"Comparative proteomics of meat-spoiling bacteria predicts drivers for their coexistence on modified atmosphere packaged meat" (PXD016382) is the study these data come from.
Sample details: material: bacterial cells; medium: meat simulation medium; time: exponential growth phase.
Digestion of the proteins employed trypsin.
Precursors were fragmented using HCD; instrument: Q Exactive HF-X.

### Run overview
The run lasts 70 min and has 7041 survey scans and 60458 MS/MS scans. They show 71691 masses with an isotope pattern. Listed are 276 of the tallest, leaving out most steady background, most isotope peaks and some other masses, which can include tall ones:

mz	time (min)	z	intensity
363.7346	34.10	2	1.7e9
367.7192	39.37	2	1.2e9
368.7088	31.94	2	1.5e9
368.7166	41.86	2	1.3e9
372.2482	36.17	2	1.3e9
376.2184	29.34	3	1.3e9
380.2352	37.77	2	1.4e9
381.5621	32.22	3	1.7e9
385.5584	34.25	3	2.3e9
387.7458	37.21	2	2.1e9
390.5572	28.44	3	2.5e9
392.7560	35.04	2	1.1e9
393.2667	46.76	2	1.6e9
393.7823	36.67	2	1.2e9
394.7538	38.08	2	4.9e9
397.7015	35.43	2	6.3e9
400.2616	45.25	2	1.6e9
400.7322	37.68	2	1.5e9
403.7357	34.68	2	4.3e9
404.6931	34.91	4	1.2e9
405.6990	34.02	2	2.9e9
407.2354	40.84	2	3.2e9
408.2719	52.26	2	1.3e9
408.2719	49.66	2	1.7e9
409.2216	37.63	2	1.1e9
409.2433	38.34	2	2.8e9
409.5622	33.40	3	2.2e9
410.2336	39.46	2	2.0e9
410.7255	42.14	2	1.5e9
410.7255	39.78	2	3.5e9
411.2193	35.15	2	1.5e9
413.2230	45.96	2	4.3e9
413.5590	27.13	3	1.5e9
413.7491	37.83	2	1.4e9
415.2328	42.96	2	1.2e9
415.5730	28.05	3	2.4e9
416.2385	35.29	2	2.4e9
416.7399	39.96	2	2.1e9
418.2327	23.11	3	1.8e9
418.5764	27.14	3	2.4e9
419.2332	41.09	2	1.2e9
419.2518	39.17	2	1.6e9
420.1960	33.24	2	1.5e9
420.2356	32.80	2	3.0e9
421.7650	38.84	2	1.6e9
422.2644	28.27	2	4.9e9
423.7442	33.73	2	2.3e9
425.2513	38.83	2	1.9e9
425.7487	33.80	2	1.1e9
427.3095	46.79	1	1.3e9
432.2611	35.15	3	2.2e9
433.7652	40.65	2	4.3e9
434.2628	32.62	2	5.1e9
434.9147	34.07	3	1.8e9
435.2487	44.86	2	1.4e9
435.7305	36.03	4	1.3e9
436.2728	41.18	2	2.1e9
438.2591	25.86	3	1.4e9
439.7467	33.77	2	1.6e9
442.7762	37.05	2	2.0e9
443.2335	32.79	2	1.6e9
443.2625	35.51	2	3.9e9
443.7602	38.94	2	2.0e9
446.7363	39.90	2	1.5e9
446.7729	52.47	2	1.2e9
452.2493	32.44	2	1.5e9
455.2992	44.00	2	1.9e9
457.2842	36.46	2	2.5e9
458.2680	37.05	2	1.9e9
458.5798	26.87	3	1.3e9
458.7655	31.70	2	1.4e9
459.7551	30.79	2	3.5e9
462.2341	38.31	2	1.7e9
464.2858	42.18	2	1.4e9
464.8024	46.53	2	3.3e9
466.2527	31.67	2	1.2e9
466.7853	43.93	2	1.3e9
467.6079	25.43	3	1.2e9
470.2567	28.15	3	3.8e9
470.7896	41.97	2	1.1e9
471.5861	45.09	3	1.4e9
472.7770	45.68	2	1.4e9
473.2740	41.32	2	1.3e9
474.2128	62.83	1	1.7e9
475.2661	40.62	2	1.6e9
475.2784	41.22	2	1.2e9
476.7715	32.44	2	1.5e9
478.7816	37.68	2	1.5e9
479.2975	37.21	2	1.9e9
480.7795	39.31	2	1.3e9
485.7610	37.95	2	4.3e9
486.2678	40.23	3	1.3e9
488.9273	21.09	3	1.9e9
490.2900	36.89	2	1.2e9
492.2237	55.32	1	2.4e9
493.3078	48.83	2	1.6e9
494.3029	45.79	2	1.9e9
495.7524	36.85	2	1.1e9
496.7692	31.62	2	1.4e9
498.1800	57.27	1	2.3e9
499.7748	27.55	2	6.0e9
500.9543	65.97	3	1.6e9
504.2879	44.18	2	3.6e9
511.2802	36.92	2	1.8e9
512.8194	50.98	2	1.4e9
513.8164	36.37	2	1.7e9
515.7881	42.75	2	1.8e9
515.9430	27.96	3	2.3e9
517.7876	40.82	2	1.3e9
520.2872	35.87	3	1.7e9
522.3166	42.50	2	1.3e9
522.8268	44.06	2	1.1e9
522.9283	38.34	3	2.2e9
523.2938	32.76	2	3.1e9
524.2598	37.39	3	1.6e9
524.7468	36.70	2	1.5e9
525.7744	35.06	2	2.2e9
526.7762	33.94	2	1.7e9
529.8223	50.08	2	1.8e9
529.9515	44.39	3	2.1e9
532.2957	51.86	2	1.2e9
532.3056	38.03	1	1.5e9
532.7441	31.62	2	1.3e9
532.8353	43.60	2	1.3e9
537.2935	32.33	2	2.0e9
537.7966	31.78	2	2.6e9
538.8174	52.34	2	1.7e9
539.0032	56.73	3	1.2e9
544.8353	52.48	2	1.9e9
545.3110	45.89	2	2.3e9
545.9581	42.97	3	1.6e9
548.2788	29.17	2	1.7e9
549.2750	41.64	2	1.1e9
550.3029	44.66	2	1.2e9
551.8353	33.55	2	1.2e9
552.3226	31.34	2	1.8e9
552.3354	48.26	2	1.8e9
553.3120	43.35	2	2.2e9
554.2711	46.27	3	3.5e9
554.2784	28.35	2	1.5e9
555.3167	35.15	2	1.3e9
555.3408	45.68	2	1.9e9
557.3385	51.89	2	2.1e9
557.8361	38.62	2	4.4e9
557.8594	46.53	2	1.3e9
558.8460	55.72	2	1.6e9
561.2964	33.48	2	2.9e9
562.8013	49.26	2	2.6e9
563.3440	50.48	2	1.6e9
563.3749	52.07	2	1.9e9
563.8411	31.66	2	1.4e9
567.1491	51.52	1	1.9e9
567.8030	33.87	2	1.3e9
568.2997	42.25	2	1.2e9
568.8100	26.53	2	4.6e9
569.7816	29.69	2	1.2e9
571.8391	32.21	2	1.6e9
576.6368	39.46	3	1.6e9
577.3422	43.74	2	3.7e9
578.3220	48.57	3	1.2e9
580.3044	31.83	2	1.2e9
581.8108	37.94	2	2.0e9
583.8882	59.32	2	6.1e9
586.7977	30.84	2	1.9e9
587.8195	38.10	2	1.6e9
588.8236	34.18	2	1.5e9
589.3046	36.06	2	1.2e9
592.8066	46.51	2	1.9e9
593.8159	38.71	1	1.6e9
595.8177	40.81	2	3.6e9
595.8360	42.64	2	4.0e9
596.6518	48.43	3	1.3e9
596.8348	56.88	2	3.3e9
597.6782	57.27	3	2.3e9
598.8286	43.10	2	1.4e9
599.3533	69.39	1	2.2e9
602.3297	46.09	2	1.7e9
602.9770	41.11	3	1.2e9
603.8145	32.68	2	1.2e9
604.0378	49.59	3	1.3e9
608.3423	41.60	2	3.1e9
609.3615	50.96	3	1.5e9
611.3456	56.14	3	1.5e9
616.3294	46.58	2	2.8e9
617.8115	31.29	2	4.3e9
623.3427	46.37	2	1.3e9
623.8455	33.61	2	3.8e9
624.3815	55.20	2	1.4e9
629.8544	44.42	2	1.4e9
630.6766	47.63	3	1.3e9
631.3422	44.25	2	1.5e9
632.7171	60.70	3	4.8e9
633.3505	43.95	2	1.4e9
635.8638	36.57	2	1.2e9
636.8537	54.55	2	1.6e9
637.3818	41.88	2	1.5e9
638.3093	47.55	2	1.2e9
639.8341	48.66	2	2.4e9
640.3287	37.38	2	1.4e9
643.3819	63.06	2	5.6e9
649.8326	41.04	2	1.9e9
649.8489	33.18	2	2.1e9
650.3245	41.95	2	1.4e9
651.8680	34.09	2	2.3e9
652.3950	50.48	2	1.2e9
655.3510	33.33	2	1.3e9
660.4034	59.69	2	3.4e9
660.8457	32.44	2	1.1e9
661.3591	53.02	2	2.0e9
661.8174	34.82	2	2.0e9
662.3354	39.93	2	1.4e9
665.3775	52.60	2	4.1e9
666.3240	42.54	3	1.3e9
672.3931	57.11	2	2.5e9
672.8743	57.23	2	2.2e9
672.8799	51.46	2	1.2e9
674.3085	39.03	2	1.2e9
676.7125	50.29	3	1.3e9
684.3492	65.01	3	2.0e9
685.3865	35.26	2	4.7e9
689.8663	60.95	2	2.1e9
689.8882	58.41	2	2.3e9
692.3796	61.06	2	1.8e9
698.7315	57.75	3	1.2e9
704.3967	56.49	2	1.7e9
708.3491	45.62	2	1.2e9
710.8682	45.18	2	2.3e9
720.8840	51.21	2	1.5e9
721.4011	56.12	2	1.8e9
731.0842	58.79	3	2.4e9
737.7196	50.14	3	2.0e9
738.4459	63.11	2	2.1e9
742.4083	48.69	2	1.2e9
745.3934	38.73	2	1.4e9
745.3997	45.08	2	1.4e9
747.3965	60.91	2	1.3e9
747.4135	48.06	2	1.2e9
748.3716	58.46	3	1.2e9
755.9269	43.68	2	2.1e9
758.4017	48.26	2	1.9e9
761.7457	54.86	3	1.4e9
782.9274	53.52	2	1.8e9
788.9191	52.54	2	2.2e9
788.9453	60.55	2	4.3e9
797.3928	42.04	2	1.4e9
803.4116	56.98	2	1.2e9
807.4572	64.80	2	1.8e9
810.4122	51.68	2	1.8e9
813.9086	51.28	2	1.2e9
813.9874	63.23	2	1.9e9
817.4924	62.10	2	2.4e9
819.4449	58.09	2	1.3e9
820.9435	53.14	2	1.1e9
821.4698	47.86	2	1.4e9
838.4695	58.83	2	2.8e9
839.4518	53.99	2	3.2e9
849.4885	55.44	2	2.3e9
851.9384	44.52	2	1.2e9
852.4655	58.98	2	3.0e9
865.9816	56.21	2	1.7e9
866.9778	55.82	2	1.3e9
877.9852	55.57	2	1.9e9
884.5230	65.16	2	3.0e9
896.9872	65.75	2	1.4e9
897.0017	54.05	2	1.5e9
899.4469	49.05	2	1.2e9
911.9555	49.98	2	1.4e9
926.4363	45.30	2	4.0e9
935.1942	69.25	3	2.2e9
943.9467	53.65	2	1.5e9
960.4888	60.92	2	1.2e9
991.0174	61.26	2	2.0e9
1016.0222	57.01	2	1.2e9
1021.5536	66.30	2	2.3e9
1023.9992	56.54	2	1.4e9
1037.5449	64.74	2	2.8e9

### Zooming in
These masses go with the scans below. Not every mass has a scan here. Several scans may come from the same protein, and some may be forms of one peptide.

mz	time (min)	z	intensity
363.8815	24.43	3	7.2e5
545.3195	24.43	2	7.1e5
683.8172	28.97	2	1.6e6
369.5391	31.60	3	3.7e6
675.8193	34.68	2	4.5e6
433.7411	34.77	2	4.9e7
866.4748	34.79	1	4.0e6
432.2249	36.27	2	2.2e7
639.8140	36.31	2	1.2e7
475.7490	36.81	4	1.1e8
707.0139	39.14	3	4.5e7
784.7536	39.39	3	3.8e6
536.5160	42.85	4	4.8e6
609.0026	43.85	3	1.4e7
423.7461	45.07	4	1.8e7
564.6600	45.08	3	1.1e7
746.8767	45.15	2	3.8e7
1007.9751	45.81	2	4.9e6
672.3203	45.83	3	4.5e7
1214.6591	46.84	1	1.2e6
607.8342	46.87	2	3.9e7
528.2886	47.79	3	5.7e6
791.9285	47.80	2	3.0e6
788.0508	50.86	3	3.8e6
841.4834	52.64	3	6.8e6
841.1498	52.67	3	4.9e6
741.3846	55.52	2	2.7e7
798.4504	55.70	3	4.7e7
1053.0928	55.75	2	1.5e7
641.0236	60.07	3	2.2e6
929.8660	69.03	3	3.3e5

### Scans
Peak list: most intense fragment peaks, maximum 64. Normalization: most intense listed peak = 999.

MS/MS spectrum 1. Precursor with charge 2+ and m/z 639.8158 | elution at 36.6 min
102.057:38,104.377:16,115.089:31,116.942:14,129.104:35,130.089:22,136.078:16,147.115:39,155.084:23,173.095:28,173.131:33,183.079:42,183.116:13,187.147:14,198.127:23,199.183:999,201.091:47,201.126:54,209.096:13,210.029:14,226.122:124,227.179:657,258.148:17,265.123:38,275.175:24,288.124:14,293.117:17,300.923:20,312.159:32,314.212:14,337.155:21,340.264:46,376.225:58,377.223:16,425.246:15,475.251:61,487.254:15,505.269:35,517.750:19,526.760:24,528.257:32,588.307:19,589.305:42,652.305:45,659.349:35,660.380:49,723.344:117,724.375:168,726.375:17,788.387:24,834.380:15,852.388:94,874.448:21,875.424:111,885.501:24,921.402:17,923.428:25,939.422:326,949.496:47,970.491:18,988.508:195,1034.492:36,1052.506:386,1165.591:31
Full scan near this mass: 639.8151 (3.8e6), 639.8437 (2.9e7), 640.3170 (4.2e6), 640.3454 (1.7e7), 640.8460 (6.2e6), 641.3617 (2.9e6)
Likeliest peptide: EAEPQPVSM[+15.9949]FK [very likely, 90%]
Fragment assignments: 147.115 = y1+ | 528.257 = y4+ | 724.375 = y6+ | 949.496 = y8+ | 475.251 = y8++ | 201.091 = b2+ | 652.305 = b6+ | 129.104 = y1-H2O+ | 130.089 = y1-NH3+ | 377.223 = y3-CH4SO+ | 660.380 = y6-CH4SO+ | 885.501 = y8-CH4SO+ | 183.079 = b2-H2O+ | 102.057 = a1+ | 173.095 = a2+

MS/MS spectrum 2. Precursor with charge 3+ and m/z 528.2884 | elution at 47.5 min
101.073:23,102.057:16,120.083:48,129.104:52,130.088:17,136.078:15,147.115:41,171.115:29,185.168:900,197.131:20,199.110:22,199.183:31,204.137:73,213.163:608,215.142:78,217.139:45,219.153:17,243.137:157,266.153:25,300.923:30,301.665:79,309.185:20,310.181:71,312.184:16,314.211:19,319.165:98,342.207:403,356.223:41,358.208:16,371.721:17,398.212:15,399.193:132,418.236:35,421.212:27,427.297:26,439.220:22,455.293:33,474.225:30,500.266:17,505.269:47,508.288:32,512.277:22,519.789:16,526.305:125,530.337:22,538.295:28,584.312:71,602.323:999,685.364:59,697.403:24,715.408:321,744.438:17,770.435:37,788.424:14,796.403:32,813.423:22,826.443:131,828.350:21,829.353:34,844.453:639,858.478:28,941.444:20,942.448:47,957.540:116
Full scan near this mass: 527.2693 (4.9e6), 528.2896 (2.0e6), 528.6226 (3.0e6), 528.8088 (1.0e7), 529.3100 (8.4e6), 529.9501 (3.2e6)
Likeliest peptide: KPVGSGPFQFVEYK [very likely, 90%]
Fragment assignments: 147.115 = y1+ | 310.181 = y2+ | 439.220 = y3+ | 538.295 = y4+ | 685.364 = y5+ | 813.423 = y6+ | 526.305 = b6+ | 312.184 = b7++ | 770.435 = b8+ | 129.104 = y1-H2O+ | 130.088 = y1-NH3+ | 421.212 = y3-H2O+ | 796.403 = y6-NH3+ | 398.212 = y6-H2O++ | 508.288 = b6-H2O+ | 101.073 = immonium Q | 102.057 = immonium E | 120.083 = immonium F | 136.078 = immonium Y
Probably mixed in: VLELPSVDGK/2 at m/z 528.81, with 204.137 = y2+ | 213.163 = b2+ | 319.165 = y3+ | 342.207 = b3+ | 418.236 = y4+ | 455.293 = b4+ | 505.269 = y5+ | 602.323 = y6+ | 715.408 = y7+ | 844.453 = y8+ | 957.540 = y9+

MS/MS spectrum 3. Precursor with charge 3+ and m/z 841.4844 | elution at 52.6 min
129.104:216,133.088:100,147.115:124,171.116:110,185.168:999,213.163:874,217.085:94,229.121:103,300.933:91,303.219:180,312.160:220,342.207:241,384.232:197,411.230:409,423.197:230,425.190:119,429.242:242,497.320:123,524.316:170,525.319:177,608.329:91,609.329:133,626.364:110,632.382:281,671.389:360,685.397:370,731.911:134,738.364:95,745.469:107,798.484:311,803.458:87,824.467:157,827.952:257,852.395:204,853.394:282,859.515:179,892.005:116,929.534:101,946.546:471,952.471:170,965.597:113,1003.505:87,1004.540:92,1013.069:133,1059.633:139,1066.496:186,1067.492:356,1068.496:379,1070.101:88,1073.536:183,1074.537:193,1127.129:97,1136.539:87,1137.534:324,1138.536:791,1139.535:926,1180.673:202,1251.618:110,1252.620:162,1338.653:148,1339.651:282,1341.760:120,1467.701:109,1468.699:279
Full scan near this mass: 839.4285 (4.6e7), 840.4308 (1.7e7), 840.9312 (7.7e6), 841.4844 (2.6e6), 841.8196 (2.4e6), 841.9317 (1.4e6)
Likeliest peptide: IGVNLELKPTDPNALSNITLDRK at M+1 [near certain, 99%]
Fragment assignments: 147.115 = y1+ | 303.219 = y2+ | 632.382 = y5+ | 745.469 = y6+ | 859.515 = y7+ | 946.546 = y8+ | 1059.633 = y9+ | 1341.760 = y12+ | 671.389 = y12++ | 827.952 = y15++ | 892.005 = y16++ | 1013.069 = y18++ | 803.458 = y22+++ | 171.116 = b2+ | 384.232 = b4+ | 497.320 = b5+ | 626.364 = b6+ | 1180.673 = b11+ | 731.911 = b14++ | 129.104 = y1-H2O+ | 609.329 = b6-NH3+ | 524.316 = b10-H2O++

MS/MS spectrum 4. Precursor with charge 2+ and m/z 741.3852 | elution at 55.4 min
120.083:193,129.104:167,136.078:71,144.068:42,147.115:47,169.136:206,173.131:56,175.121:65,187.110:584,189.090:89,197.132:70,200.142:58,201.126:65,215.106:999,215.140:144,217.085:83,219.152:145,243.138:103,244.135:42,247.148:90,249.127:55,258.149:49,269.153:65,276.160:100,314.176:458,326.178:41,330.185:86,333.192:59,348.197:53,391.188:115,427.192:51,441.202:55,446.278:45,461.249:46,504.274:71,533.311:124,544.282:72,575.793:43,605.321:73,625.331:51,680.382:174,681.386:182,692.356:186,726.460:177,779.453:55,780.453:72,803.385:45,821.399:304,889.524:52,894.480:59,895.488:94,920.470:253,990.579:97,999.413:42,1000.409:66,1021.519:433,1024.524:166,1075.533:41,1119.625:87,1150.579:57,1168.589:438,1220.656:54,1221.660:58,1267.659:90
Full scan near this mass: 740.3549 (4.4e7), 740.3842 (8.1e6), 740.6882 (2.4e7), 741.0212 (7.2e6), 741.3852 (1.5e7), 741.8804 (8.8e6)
Likeliest peptide: DVVFTVESTLDEK [near certain, 99%]
Fragment assignments: 147.115 = y1+ | 276.160 = y2+ | 391.188 = y3+ | 504.274 = y4+ | 605.321 = y5+ | 692.356 = y6+ | 821.399 = y7+ | 920.470 = y8+ | 1021.519 = y9+ | 1168.589 = y10+ | 1267.659 = y11+ | 215.106 = b2+ | 314.176 = b3+ | 461.249 = b4+ | 129.104 = y1-H2O+ | 258.149 = y2-H2O+ | 803.385 = y7-H2O+ | 1150.579 = y10-H2O+ | 575.793 = y10-H2O++ | 625.331 = y11-H2O++ | 544.282 = b5-H2O+ | 187.110 = a2+ | 173.131 = int TV-CO | 189.090 = int ST | 197.132 = int TL-H2O | 201.126 = int TV | 215.140 = int TL | 217.085 = int ES | 219.152 = int VF-CO | 247.148 = int VF | 249.127 = int FT | 330.185 = int VFT-H2O | 348.197 = int VFT | 120.083 = immonium F
Probably mixed in: YSIETYPLIEVR/2 at m/z 741.90, with 175.121 = y1+ | 726.460 = y6+ | 889.524 = y7+ | 990.579 = y8+ | 1119.625 = y9+

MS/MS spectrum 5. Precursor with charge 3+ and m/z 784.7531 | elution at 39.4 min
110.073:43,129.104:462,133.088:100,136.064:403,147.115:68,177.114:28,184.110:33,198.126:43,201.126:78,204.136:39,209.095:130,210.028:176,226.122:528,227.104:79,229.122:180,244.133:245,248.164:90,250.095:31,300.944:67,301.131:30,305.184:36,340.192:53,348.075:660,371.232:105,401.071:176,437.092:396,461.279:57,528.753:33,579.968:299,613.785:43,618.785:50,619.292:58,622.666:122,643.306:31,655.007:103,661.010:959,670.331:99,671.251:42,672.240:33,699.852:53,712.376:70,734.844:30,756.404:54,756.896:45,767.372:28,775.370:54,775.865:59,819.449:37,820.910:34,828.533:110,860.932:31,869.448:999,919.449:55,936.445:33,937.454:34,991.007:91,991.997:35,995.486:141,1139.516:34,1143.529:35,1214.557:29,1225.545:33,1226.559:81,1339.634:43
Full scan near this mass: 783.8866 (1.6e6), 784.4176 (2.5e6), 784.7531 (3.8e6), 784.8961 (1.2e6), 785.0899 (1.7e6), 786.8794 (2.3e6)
Likeliest peptide: no peptide assigned

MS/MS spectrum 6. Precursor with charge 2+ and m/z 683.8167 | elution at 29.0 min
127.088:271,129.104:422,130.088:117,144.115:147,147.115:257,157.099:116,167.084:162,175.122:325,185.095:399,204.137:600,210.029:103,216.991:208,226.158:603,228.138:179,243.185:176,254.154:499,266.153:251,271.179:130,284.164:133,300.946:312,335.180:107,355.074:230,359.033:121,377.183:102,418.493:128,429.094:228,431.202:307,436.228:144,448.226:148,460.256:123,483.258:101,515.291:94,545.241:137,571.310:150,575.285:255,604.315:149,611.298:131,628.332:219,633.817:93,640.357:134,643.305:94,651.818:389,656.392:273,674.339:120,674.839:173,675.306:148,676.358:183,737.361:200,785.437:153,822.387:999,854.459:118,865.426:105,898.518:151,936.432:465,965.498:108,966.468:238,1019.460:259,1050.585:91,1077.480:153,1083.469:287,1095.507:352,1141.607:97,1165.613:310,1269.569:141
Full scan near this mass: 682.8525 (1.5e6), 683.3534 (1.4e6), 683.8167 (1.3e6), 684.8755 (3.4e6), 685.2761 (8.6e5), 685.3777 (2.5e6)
Likeliest peptide: PSVM[+15.9949]NPNYASDR [near certain, 99%]
Fragment assignments: 175.122 = y1+ | 377.183 = y3+ | 448.226 = y4+ | 822.387 = y7+ | 936.432 = y8+ | 1083.469 = y9+ | 1269.569 = y11+ | 185.095 = b2+ | 284.164 = b3+ | 431.202 = b4+ | 545.241 = b5+ | 1077.480 = b10+ | 167.084 = b2-H2O+ | 266.153 = b3-H2O+ | 157.099 = a2+ | 651.818 = precursor-CH4SO++ | 675.306 = precursor-NH3++

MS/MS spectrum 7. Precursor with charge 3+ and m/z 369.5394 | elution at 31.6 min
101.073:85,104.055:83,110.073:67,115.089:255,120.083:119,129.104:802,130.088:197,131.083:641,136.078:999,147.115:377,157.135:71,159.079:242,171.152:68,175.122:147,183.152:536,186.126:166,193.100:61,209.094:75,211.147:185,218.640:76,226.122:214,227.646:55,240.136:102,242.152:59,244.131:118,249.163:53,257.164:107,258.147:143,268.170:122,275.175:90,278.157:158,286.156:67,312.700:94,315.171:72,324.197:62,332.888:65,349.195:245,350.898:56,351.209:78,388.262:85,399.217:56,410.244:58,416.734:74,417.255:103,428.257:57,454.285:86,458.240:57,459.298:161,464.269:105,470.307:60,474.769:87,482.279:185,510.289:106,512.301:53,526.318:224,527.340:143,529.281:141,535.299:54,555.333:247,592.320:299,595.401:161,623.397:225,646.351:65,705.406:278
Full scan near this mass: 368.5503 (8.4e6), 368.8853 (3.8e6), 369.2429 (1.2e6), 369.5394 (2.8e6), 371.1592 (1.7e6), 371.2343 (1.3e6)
Likeliest peptide: SADKLGSVAMK [near certain, 99%]
Fragment assignments: 147.115 = y1+ | 278.157 = y2+ | 349.195 = y3+ | 535.299 = y5+ | 592.320 = y6+ | 705.406 = y7+ | 417.255 = y8++ | 474.769 = y9++ | 510.289 = y10++ | 159.079 = b2+ | 258.147 = b5++ | 129.104 = y1-H2O+ | 130.088 = y1-NH3+ | 131.083 = a2+ | 226.122 = int GSV-H2O | 244.131 = int GSV | 315.171 = int ADK | 428.257 = int ADKL | 104.055 = immonium M

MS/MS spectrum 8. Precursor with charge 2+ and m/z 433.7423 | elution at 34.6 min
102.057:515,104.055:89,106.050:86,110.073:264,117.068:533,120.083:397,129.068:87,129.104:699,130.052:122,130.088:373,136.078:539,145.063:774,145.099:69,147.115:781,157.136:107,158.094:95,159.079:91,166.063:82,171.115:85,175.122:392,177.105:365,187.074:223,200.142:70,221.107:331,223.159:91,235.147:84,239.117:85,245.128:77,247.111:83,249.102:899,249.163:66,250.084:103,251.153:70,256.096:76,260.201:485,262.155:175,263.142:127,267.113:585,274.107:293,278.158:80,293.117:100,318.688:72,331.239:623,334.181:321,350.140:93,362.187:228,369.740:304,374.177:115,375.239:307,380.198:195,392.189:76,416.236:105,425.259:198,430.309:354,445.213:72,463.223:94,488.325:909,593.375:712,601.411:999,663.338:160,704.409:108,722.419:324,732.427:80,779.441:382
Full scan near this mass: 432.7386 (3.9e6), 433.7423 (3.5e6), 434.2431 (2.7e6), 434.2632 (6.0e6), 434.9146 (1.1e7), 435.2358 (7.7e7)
Likeliest peptide: SGEYVALK [near certain, 99%]
Fragment assignments: 147.115 = y1+ | 260.201 = y2+ | 331.239 = y3+ | 430.309 = y4+ | 593.375 = y5+ | 722.419 = y6+ | 779.441 = y7+ | 145.063 = b2+ | 274.107 = b3+ | 129.104 = y1-H2O+ | 130.088 = y1-NH3+ | 704.409 = y6-H2O+ | 256.096 = b3-H2O+ | 117.068 = a2+ | 334.181 = int YVA | 350.140 = int GEY | 374.177 = int EYV-H2O | 392.189 = int EYV | 463.223 = int EYVA | 102.057 = immonium E | 136.078 = immonium Y
Probably mixed in: EHILLSR/2 at m/z 434.26, with 175.122 = y1+ | 262.155 = y2+ | 267.113 = b2+ | 375.239 = y3+ | 380.198 = b3+ | 488.325 = y4+ | 601.411 = y5+

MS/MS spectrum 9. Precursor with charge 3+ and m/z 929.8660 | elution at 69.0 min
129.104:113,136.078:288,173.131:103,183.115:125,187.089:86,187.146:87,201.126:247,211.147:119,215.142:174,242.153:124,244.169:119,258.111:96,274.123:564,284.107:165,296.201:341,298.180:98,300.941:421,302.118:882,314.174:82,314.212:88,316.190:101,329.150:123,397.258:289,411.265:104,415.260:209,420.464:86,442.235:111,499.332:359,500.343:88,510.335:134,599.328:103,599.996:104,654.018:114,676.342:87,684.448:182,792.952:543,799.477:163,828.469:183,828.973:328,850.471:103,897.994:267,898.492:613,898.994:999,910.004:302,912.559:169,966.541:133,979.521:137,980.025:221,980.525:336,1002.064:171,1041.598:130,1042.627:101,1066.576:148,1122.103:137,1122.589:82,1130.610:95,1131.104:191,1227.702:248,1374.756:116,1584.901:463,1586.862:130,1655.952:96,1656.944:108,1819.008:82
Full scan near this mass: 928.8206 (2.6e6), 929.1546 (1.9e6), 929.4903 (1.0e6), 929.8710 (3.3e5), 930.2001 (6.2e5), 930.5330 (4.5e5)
Likeliest peptide: VTLTLQEALYAPLFWELDGKPALAK [near certain, 99%]
Fragment assignments: 499.332 = y5+ | 684.448 = y7+ | 799.477 = y8+ | 912.559 = y9+ | 1041.598 = y10+ | 1227.702 = y11+ | 1374.756 = y12+ | 1584.901 = y14+ | 792.952 = y14++ | 1655.952 = y15+ | 828.469 = y15++ | 1819.008 = y16+ | 910.004 = y16++ | 966.541 = y17++ | 1002.064 = y18++ | 1066.576 = y19++ | 1130.610 = y20++ | 201.126 = b2+ | 314.212 = b3+ | 415.260 = b4+ | 129.104 = y1-H2O+ | 1122.103 = y20-NH3++ | 183.115 = b2-H2O+ | 296.201 = b3-H2O+ | 510.335 = b5-H2O+ | 173.131 = a2+ | 298.180 = int TLT-H2O | 314.174 = int EAL | 316.190 = int TLT | 329.150 = int QEA | 442.235 = int LQEA | 136.078 = immonium Y | 828.973 = y15++ isotope | 1131.104 = y20++ isotope | 1656.944 = y15+ isotope

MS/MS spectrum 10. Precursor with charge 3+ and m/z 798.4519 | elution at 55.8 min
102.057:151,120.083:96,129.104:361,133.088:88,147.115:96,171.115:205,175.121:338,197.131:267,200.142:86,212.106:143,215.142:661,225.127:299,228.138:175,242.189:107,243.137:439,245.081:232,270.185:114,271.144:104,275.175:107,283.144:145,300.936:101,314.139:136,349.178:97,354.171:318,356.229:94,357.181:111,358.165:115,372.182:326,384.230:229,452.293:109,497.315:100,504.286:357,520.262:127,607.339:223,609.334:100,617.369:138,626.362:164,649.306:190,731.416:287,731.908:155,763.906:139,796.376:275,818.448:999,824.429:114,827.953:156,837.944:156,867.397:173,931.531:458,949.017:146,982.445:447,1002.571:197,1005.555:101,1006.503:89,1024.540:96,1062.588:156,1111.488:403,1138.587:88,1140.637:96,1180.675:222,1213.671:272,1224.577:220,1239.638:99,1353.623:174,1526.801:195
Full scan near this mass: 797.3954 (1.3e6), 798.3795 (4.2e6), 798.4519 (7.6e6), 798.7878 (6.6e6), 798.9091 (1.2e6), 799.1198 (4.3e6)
Likeliest peptide: IGVNLELKPTDPNALSNITLDR [near certain, 99%]
Fragment assignments: 175.121 = y1+ | 504.286 = y4+ | 617.369 = y5+ | 731.416 = y6+ | 818.448 = y7+ | 931.531 = y8+ | 1002.571 = y9+ | 1213.671 = y11+ | 607.339 = y11++ | 1526.801 = y14+ | 763.906 = y14++ | 827.953 = y15++ | 949.017 = y17++ | 1005.555 = y18++ | 1062.588 = y19++ | 1140.637 = y21++ | 171.115 = b2+ | 270.185 = b3+ | 384.230 = b4+ | 497.315 = b5+ | 626.362 = b6+ | 1180.675 = b11+ | 731.908 = b14++ | 609.334 = b6-NH3+ | 242.189 = a3+ | 197.131 = int IT-H2O | 200.142 = int NL-CO | 212.106 = int PN | 215.142 = int IT | 225.127 = int LE-H2O | 228.138 = int NL | 243.137 = int LE | 271.144 = int GVN | 283.144 = int PNA | 314.139 = int PTD | 357.181 = int NLE | 102.057 = immonium E

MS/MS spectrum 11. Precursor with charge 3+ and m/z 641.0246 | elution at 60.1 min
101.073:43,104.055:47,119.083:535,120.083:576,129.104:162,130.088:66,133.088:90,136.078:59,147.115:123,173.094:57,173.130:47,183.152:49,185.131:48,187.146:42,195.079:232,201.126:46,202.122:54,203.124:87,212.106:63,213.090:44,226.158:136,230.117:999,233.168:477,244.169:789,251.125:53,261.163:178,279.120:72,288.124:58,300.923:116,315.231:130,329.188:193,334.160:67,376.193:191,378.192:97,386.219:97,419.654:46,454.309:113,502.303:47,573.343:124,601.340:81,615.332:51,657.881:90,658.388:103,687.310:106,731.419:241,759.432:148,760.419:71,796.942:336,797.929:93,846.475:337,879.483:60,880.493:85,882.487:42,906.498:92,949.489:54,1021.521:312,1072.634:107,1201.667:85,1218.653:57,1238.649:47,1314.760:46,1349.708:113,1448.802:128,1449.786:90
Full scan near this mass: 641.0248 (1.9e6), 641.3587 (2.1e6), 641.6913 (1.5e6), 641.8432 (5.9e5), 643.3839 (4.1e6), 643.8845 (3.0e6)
Likeliest peptide: TQVMFLESFDRIPLPK [near certain, 99%]
Fragment assignments: 147.115 = y1+ | 244.169 = y2+ | 454.309 = y4+ | 1072.634 = y9+ | 1201.667 = y10+ | 601.340 = y10++ | 1314.760 = y11+ | 657.881 = y11++ | 731.419 = y12++ | 796.942 = y13++ | 846.475 = y14++ | 230.117 = b2+ | 329.188 = b3+ | 129.104 = y1-H2O+ | 130.088 = y1-NH3+ | 226.158 = y2-H2O+ | 212.106 = b2-H2O+ | 213.090 = b2-NH3+ | 202.122 = a2+ | 233.168 = int FL-CO | 251.125 = int MF-CO | 261.163 = int FL | 279.120 = int MF | 378.192 = int VMF | 101.073 = immonium Q | 104.055 = immonium M | 120.083 = immonium F | 658.388 = y11++ isotope

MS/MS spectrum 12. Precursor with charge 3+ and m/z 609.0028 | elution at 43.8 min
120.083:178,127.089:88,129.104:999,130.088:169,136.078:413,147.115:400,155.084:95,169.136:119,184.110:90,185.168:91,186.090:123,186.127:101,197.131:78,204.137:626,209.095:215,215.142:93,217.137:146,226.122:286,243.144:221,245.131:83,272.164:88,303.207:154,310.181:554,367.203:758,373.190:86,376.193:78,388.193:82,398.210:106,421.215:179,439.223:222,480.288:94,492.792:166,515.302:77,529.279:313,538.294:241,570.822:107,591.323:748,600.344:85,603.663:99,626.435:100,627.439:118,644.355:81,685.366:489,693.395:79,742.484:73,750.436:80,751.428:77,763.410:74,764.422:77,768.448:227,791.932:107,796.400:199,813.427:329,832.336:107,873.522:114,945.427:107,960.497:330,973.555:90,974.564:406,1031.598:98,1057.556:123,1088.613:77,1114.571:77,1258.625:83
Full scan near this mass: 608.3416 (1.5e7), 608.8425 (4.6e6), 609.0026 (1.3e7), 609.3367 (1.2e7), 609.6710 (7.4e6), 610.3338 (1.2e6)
Against scan 2, this peptide measures about 242.14 Da heavier. Shared peaks include scan 2's y1+, y2+, y3+, y4+, y5+ and y6+. Moved by the same mass: that scan's b6+ to 768.448 (b8+ here).
Likeliest peptide: NKKPVGSGPFQFVEYK [near certain, 99%]
Fragment assignments: 147.115 = y1+ | 310.181 = y2+ | 439.223 = y3+ | 538.294 = y4+ | 685.366 = y5+ | 813.427 = y6+ | 960.497 = y7+ | 1057.556 = y8+ | 529.279 = y8++ | 1114.571 = y9+ | 1258.625 = y11+ | 791.932 = y14++ | 186.127 = b3++ | 768.448 = b8+ | 570.822 = b11++ | 644.355 = b12++ | 129.104 = y1-H2O+ | 130.088 = y1-NH3+ | 421.215 = y3-H2O+ | 796.400 = y6-NH3+ | 398.210 = y6-H2O++ | 226.122 = b2-NH3+ | 750.436 = b8-H2O+ | 127.089 = int GP-CO | 155.084 = int GP | 169.136 = int PV-CO | 197.131 = int PV | 217.137 = int PF-CO | 245.131 = int PF | 373.190 = int PFQ | 376.193 = int FVE | 120.083 = immonium F | 136.078 = immonium Y

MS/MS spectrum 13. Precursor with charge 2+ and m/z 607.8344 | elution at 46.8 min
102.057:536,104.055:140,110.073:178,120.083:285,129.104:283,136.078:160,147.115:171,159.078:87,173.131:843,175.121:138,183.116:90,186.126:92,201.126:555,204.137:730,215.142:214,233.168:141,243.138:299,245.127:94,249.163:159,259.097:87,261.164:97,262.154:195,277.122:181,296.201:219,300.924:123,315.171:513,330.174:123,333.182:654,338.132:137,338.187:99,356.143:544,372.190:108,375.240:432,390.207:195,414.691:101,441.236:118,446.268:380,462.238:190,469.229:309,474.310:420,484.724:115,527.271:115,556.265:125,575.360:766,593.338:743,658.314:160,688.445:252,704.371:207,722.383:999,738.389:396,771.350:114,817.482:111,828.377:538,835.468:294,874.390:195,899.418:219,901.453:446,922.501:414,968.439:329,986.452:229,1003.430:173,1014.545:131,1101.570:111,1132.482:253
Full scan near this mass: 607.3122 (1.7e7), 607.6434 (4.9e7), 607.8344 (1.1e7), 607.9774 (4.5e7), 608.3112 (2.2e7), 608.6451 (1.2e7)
Likeliest peptide: LSIYYLNNSK [near certain, 99%]
Fragment assignments: 147.115 = y1+ | 462.238 = y4+ | 738.389 = y6+ | 901.453 = y7+ | 1014.545 = y8+ | 1101.570 = y9+ | 201.126 = b2+ | 129.104 = y1-H2O+ | 183.116 = b2-H2O+ | 296.201 = b3-H2O+ | 173.131 = a2+ | 136.078 = immonium Y
Probably mixed in: MSHISTGGGASLEFIEGK/3 at m/z 607.64, with 204.137 = y2+ | 333.182 = y3+ | 356.143 = b3+ | 446.268 = y4+ | 469.229 = b4+ | 556.265 = b5+ | 593.338 = y5+ | 722.383 = y6+ | 828.377 = b9+ | 835.468 = y7+ | 899.418 = b10+ | 922.501 = y8+ | 986.452 = b11+

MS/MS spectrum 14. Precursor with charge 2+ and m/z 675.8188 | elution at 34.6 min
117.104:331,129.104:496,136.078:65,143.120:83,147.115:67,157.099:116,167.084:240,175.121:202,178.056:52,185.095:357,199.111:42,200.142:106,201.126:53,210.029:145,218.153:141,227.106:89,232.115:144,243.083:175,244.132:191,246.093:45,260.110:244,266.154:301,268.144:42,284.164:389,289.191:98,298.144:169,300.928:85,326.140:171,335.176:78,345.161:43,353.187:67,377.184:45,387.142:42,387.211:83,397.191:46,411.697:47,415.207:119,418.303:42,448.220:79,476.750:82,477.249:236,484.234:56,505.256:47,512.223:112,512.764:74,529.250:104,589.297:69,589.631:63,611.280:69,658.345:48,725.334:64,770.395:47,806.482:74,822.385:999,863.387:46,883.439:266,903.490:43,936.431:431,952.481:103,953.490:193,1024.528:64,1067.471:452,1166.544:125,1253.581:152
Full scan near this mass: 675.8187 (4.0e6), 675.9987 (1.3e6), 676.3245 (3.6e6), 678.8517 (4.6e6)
Compared with scan 6, this peptide measures about 16.00 Da lighter. Shared peaks include that scan's b2+, b3+, y1+, y3+, y4+, y7+ and y8+. Moved by the same mass: that scan's b4+ to 415.207, b5+ to 529.250, y9+ to 1067.471, y11+ to 1253.581.
Likeliest peptide: PSVMNPNYASDR [near certain, 99%]
Fragment assignments: 175.121 = y1+ | 377.184 = y3+ | 448.220 = y4+ | 725.334 = y6+ | 822.385 = y7+ | 411.697 = y7++ | 936.431 = y8+ | 1067.471 = y9+ | 1166.544 = y10+ | 1253.581 = y11+ | 185.095 = b2+ | 284.164 = b3+ | 415.207 = b4+ | 529.250 = b5+ | 167.084 = b2-H2O+ | 266.154 = b3-H2O+ | 512.223 = b5-NH3+ | 157.099 = a2+ | 387.211 = a4+ | 246.093 = int MN | 345.161 = int VMN | 136.078 = immonium Y

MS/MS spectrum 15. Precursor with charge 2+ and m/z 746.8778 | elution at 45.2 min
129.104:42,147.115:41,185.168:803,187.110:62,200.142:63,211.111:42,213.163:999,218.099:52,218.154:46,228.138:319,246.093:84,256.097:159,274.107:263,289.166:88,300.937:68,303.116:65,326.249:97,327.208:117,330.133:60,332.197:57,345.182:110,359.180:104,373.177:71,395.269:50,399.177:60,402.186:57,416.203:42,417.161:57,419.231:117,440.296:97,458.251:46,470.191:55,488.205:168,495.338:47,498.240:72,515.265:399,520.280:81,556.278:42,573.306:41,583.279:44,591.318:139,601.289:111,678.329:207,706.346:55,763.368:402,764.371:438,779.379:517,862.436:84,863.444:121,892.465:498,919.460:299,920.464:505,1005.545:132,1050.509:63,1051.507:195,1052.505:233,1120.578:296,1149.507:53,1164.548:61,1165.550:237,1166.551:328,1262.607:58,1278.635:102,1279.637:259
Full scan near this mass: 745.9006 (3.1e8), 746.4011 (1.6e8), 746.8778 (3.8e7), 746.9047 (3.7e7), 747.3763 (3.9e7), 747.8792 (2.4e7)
Likeliest peptide: ASDVDIITYPENR [near certain, 99%]
Fragment assignments: 289.166 = y2+ | 515.265 = y4+ | 678.329 = y5+ | 779.379 = y6+ | 892.465 = y7+ | 1005.545 = y8+ | 1120.578 = y9+ | 274.107 = b3+ | 373.177 = b4+ | 488.205 = b5+ | 601.289 = b6+ | 498.240 = y4-NH3+ | 256.097 = b3-H2O+ | 470.191 = b5-H2O+ | 583.279 = b6-H2O+ | 345.182 = a4+ | 330.133 = int DVD
Probably mixed in: IVINMGVGDATSNAK/2 at m/z 745.40, with 147.115 = y1+ | 213.163 = b2+ | 218.154 = y2+ | 326.249 = b3+ | 332.197 = y3+ | 419.231 = y4+ | 440.296 = b4+ | 520.280 = y5+ | 591.318 = y6+ | 706.346 = y7+ | 763.368 = y8+ | 862.436 = y9+ | 919.460 = y10+ | 1050.509 = y11+ | 1164.548 = y12+

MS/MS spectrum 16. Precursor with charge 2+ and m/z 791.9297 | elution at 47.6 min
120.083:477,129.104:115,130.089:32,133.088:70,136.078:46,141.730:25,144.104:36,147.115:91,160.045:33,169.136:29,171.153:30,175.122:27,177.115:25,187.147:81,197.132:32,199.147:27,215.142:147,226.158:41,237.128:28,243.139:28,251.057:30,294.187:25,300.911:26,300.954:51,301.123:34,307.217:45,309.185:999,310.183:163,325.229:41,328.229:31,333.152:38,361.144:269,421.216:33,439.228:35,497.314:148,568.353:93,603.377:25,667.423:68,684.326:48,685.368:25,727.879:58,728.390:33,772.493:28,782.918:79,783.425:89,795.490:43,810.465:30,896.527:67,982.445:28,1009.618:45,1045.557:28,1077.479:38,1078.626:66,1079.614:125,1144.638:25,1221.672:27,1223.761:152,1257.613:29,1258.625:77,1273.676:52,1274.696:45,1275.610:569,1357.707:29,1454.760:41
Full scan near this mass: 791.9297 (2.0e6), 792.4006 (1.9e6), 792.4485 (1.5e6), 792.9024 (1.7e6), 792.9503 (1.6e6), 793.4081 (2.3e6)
Same neutral mass as scan 2, in a different charge state and at about the same time. The peaks in common include scan 2's y1+, y2+, y3+ and y5+.
Likeliest peptide: KPVGSGPFQFVEYK [near certain, 99%]
Fragment assignments: 147.115 = y1+ | 310.183 = y2+ | 439.228 = y3+ | 685.368 = y5+ | 1258.625 = y11+ | 1357.707 = y12+ | 1454.760 = y13+ | 727.879 = y13++ | 226.158 = b2+ | 325.229 = b3+ | 1045.557 = b10+ | 1144.638 = b11+ | 1273.676 = b12+ | 129.104 = y1-H2O+ | 130.089 = y1-NH3+ | 421.216 = y3-H2O+ | 307.217 = b3-H2O+ | 782.918 = precursor-H2O++ | 783.425 = precursor-NH3++ | 120.083 = immonium F | 136.078 = immonium Y

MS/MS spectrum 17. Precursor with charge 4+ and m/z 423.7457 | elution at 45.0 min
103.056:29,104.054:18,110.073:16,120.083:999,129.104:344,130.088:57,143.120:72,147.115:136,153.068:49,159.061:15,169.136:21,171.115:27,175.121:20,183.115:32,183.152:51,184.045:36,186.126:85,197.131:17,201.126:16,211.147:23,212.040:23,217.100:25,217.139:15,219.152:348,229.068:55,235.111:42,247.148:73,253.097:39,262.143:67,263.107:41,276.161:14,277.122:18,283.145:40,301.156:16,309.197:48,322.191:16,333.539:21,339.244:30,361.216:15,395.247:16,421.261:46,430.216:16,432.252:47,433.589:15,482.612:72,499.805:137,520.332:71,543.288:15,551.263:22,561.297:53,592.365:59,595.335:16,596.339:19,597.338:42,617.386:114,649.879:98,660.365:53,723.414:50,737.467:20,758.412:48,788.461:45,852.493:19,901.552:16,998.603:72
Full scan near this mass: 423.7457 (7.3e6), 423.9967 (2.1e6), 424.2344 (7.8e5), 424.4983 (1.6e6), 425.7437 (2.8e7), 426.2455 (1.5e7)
Likeliest peptide: FVFDGKPLKVEAVDK [near certain, 99%]
Fragment assignments: 147.115 = y1+ | 262.143 = y2+ | 361.216 = y3+ | 432.252 = y4+ | 561.297 = y5+ | 660.365 = y6+ | 788.461 = y7+ | 901.552 = y8+ | 998.603 = y9+ | 499.805 = y9++ | 333.539 = y9+++ | 592.365 = y11++ | 395.247 = y11+++ | 649.879 = y12++ | 433.589 = y12+++ | 723.414 = y13++ | 482.612 = y13+++ | 247.148 = b2+ | 129.104 = y1-H2O+ | 130.088 = y1-NH3+ | 543.288 = y5-H2O+ | 219.152 = a2+ | 143.120 = int AV-CO | 171.115 = int AV | 183.152 = int PL-CO | 186.126 = int GK | 211.147 = int PL | 235.111 = int FD-CO | 263.107 = int FD | 301.156 = int DGK | 339.244 = int KPL | 120.083 = immonium F

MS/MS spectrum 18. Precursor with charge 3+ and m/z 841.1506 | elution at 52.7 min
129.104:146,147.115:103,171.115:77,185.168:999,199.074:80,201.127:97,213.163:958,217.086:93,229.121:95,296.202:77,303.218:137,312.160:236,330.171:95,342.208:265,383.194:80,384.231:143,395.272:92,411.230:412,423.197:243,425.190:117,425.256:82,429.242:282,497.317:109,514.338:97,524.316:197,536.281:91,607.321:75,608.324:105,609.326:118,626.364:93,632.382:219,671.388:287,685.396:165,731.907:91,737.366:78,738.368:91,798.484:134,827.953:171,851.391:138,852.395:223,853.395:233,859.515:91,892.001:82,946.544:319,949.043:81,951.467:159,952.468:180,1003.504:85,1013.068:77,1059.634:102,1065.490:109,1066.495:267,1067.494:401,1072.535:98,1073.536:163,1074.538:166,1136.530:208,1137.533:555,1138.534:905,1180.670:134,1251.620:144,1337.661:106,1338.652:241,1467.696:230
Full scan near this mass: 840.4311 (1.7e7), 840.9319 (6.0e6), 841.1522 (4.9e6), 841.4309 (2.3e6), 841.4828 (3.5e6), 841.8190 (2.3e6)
Compared with scan 10, the neutral mass is about 128.10 Da heavier. The peaks in common include that scan's b2+, b4+, b5+, b6+, b11+ and b14++. Moved by the same mass: scan 10's y1+ to 303.218 (y2+ here), y4+ to 632.382 (y5+ here), y6+ to 859.515 (y7+ here), y7+ to 946.544 (y8+ here), y8+ to 1059.634 (y9+ here).
Likeliest peptide: IGVNLELKPTDPNALSNITLDRK [near certain, 99%]
Fragment assignments: 147.115 = y1+ | 303.218 = y2+ | 632.382 = y5+ | 859.515 = y7+ | 946.544 = y8+ | 1059.634 = y9+ | 671.388 = y12++ | 827.953 = y15++ | 892.001 = y16++ | 1013.068 = y18++ | 171.115 = b2+ | 384.231 = b4+ | 497.317 = b5+ | 626.364 = b6+ | 1180.670 = b11+ | 731.907 = b14++ | 129.104 = y1-H2O+ | 524.316 = b10-H2O++ | 312.160 = int TLD-H2O | 330.171 = int TLD

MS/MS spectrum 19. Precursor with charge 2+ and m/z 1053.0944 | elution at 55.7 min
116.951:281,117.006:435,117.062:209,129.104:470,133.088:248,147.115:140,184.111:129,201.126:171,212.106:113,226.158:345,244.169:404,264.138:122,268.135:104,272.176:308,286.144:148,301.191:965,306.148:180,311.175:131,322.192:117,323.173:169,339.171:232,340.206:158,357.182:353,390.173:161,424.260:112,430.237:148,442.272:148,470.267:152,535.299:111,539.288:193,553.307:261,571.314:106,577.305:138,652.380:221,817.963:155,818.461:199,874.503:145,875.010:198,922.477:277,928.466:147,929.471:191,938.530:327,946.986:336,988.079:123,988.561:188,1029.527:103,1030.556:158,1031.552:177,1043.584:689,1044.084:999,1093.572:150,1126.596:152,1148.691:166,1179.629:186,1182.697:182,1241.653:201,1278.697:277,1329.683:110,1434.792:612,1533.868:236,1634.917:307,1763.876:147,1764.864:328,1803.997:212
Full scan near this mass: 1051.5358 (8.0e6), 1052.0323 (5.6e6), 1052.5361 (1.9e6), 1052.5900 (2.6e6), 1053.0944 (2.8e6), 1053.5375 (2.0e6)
Likeliest peptide: no confident match

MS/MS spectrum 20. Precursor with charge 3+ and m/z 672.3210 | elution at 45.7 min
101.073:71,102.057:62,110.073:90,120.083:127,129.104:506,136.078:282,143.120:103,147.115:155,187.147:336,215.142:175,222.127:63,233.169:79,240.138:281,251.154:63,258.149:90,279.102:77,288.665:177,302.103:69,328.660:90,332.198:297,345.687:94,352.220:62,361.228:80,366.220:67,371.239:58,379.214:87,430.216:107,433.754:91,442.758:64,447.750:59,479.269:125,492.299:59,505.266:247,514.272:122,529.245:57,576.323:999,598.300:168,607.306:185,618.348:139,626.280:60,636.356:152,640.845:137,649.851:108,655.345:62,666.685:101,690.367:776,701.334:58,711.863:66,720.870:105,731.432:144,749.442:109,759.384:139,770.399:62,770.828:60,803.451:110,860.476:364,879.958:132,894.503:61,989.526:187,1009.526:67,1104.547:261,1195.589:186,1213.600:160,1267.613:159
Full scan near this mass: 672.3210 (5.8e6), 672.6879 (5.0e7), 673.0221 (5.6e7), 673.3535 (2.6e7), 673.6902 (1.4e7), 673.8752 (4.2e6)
Likeliest peptide: TLFLSDSPYNYSNNHDK [very likely, 90%]
Fragment assignments: 147.115 = y1+ | 626.280 = y10++ | 770.828 = y13++ | 215.142 = b2+ | 187.147 = a2+ | 110.073 = immonium H | 120.083 = immonium F | 136.078 = immonium Y

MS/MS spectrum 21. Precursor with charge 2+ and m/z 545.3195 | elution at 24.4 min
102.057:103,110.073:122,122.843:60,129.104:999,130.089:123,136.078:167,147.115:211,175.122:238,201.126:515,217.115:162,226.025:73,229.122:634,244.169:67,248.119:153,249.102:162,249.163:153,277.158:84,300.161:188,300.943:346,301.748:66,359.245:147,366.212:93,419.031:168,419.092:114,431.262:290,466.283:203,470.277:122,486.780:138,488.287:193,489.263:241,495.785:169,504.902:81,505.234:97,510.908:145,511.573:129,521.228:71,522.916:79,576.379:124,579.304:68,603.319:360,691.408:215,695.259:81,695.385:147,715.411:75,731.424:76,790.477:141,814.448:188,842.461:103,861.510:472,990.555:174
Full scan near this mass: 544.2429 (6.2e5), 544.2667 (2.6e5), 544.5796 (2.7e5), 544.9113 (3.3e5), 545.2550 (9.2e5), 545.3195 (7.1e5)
Likeliest peptide: VEAVDKTTVK [near certain, 99%]
Fragment assignments: 147.115 = y1+ | 576.379 = y5+ | 691.408 = y6+ | 790.477 = y7+ | 861.510 = y8+ | 431.262 = y8++ | 990.555 = y9+ | 495.785 = y9++ | 229.122 = b2+ | 300.161 = b3+ | 129.104 = y1-H2O+ | 130.089 = y1-NH3+ | 486.780 = y9-H2O++ | 201.126 = a2+ | 102.057 = immonium E

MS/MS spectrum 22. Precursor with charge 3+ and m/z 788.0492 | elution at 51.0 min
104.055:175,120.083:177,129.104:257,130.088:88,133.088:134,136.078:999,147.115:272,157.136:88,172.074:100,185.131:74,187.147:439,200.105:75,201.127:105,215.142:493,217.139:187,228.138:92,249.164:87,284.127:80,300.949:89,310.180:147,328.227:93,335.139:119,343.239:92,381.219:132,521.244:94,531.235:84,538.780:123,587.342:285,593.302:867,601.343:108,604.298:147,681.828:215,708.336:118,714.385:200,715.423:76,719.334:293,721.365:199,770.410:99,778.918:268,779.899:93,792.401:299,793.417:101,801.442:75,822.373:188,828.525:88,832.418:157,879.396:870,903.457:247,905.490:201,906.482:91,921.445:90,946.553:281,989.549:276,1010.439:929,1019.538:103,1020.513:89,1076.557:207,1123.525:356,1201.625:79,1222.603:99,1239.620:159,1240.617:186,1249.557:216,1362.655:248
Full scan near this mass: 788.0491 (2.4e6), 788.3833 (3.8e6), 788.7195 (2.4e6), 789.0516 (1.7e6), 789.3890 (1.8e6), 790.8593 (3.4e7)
Likeliest peptide: NKDYSIAINGYIMGNDPDAYK [near certain, 99%]
Fragment assignments: 147.115 = y1+ | 310.180 = y2+ | 381.219 = y3+ | 593.302 = y5+ | 708.336 = y6+ | 822.373 = y7+ | 879.396 = y8+ | 1010.439 = y9+ | 1123.525 = y10+ | 521.244 = b4+ | 721.365 = b6+ | 792.401 = b7+ | 905.490 = b8+ | 1019.538 = b9+ | 1076.557 = b10+ | 538.780 = b10++ | 1239.620 = b11+ | 129.104 = y1-H2O+ | 130.088 = y1-NH3+ | 1222.603 = b11-NH3+ | 157.136 = int IA-CO | 172.074 = int NG | 185.131 = int IA | 201.127 = int SI | 228.138 = int IN | 284.127 = int PDA | 335.139 = int NGY | 104.055 = immonium M | 136.078 = immonium Y | 1240.617 = b11+ isotope

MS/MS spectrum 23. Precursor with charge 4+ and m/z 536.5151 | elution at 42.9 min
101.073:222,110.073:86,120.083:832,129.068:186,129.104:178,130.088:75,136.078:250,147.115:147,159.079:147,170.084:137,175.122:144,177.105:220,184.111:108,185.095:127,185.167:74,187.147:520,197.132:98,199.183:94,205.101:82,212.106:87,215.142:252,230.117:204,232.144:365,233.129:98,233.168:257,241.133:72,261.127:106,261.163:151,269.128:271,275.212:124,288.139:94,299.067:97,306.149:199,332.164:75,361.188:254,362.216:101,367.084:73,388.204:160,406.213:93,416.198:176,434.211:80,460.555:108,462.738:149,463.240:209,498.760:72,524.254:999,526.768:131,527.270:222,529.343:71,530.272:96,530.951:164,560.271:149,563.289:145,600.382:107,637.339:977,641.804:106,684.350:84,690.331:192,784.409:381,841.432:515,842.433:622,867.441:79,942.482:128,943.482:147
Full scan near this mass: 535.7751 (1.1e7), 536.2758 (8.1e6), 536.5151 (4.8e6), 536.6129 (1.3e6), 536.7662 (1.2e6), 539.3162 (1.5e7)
Against scan 20, this peptide measures about 128.09 Da heavier. Shared peaks include that scan's b2+ and y1+. Shifted by that mass, divided by the ion's charge: scan 20's y10++ to 690.331 (y11++ here).
Likeliest peptide: TLFLSDSPYNYSNNHDKK [very likely, 90%]
Fragment assignments: 147.115 = y1+ | 275.212 = y2+ | 560.271 = y9++ | 641.804 = y10++ | 690.331 = y11++ | 460.555 = y11+++ | 215.142 = b2+ | 362.216 = b3+ | 129.104 = y1-H2O+ | 130.088 = y1-NH3+ | 197.132 = b2-H2O+ | 187.147 = a2+ | 110.073 = immonium H | 120.083 = immonium F | 136.078 = immonium Y

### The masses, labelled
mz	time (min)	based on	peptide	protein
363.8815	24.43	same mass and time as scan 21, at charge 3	VEAVDKTTVK	ABC transporter substrate-binding protein (A0A1D2KW31)
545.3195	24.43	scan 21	VEAVDKTTVK	ABC transporter substrate-binding protein (A0A1D2KW31)
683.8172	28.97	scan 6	PSVM[+15.9949]NPNYASDR	ABC transporter substrate-binding protein (A0A1D2KW31)
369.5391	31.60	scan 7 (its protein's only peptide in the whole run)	SADKLGSVAMK	Putative cation efflux protein (A0A2X0QNH9) (rests on one peptide)
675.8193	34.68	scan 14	PSVMNPNYASDR	ABC transporter substrate-binding protein (A0A1D2KW31)
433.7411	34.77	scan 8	SGEYVALK	ABC transporter substrate-binding protein (A0A1D2KW31)
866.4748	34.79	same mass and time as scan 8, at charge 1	SGEYVALK	ABC transporter substrate-binding protein (A0A1D2KW31)
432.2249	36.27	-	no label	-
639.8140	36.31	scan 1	EAEPQPVSM[+15.9949]FK	ABC transporter substrate-binding protein (A0A1D2KW31)
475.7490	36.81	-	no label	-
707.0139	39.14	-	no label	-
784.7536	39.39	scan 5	no label	-
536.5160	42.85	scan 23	TLFLSDSPYNYSNNHDKK	ABC transporter substrate-binding protein (A0A1D2KW31)
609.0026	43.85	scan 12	NKKPVGSGPFQFVEYK	ABC transporter substrate-binding protein (A0A1D2KW31)
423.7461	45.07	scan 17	FVFDGKPLKVEAVDK	ABC transporter substrate-binding protein (A0A1D2KW31)
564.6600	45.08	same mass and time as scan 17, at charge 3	FVFDGKPLKVEAVDK	ABC transporter substrate-binding protein (A0A1D2KW31)
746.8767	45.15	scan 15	ASDVDIITYPENR	ABC transporter substrate-binding protein (A0A1D2KW31)
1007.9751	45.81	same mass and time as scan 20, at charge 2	TLFLSDSPYNYSNNHDK	ABC transporter substrate-binding protein (A0A1D2KW31)
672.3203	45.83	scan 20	TLFLSDSPYNYSNNHDK	ABC transporter substrate-binding protein (A0A1D2KW31)
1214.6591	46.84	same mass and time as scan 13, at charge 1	LSIYYLNNSK	ABC transporter substrate-binding protein (A0A1D2KW31)
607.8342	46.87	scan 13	LSIYYLNNSK	ABC transporter substrate-binding protein (A0A1D2KW31)
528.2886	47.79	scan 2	KPVGSGPFQFVEYK	ABC transporter substrate-binding protein (A0A1D2KW31)
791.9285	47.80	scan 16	KPVGSGPFQFVEYK	ABC transporter substrate-binding protein (A0A1D2KW31)
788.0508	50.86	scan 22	NKDYSIAINGYIMGNDPDAYK	ABC transporter substrate-binding protein (A0A1D2KW31)
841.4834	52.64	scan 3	IGVNLELKPTDPNALSNITLDRK at M+1	ABC transporter substrate-binding protein (A0A1D2KW31)
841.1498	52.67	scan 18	IGVNLELKPTDPNALSNITLDRK	ABC transporter substrate-binding protein (A0A1D2KW31)
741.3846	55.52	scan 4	DVVFTVESTLDEK	ABC transporter substrate-binding protein (A0A1D2KW31)
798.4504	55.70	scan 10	IGVNLELKPTDPNALSNITLDR	ABC transporter substrate-binding protein (A0A1D2KW31)
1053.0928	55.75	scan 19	no label	-
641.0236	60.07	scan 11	TQVMFLESFDRIPLPK	Putative membrane hydrolase (YfhP) (A0A2X0QKC4)
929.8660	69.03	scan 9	VTLTLQEALYAPLFWELDGKPALAK	ABC transporter substrate-binding protein (A0A1D2KW31)

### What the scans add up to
- Scans 1, 2, 3, 4, 6, 8, 9, 10, 12, 13, 14, 15, 16, 17, 18, 20, 21, 22 and 23: 16 peptides of ABC transporter substrate-binding protein (CNY62_11230, A0A1D2KW31). These scans cover residues 50-86, 117-129, 138-156, 193-216, 267-279, 364-373, 389-450 and 505-515 of its 524 residues.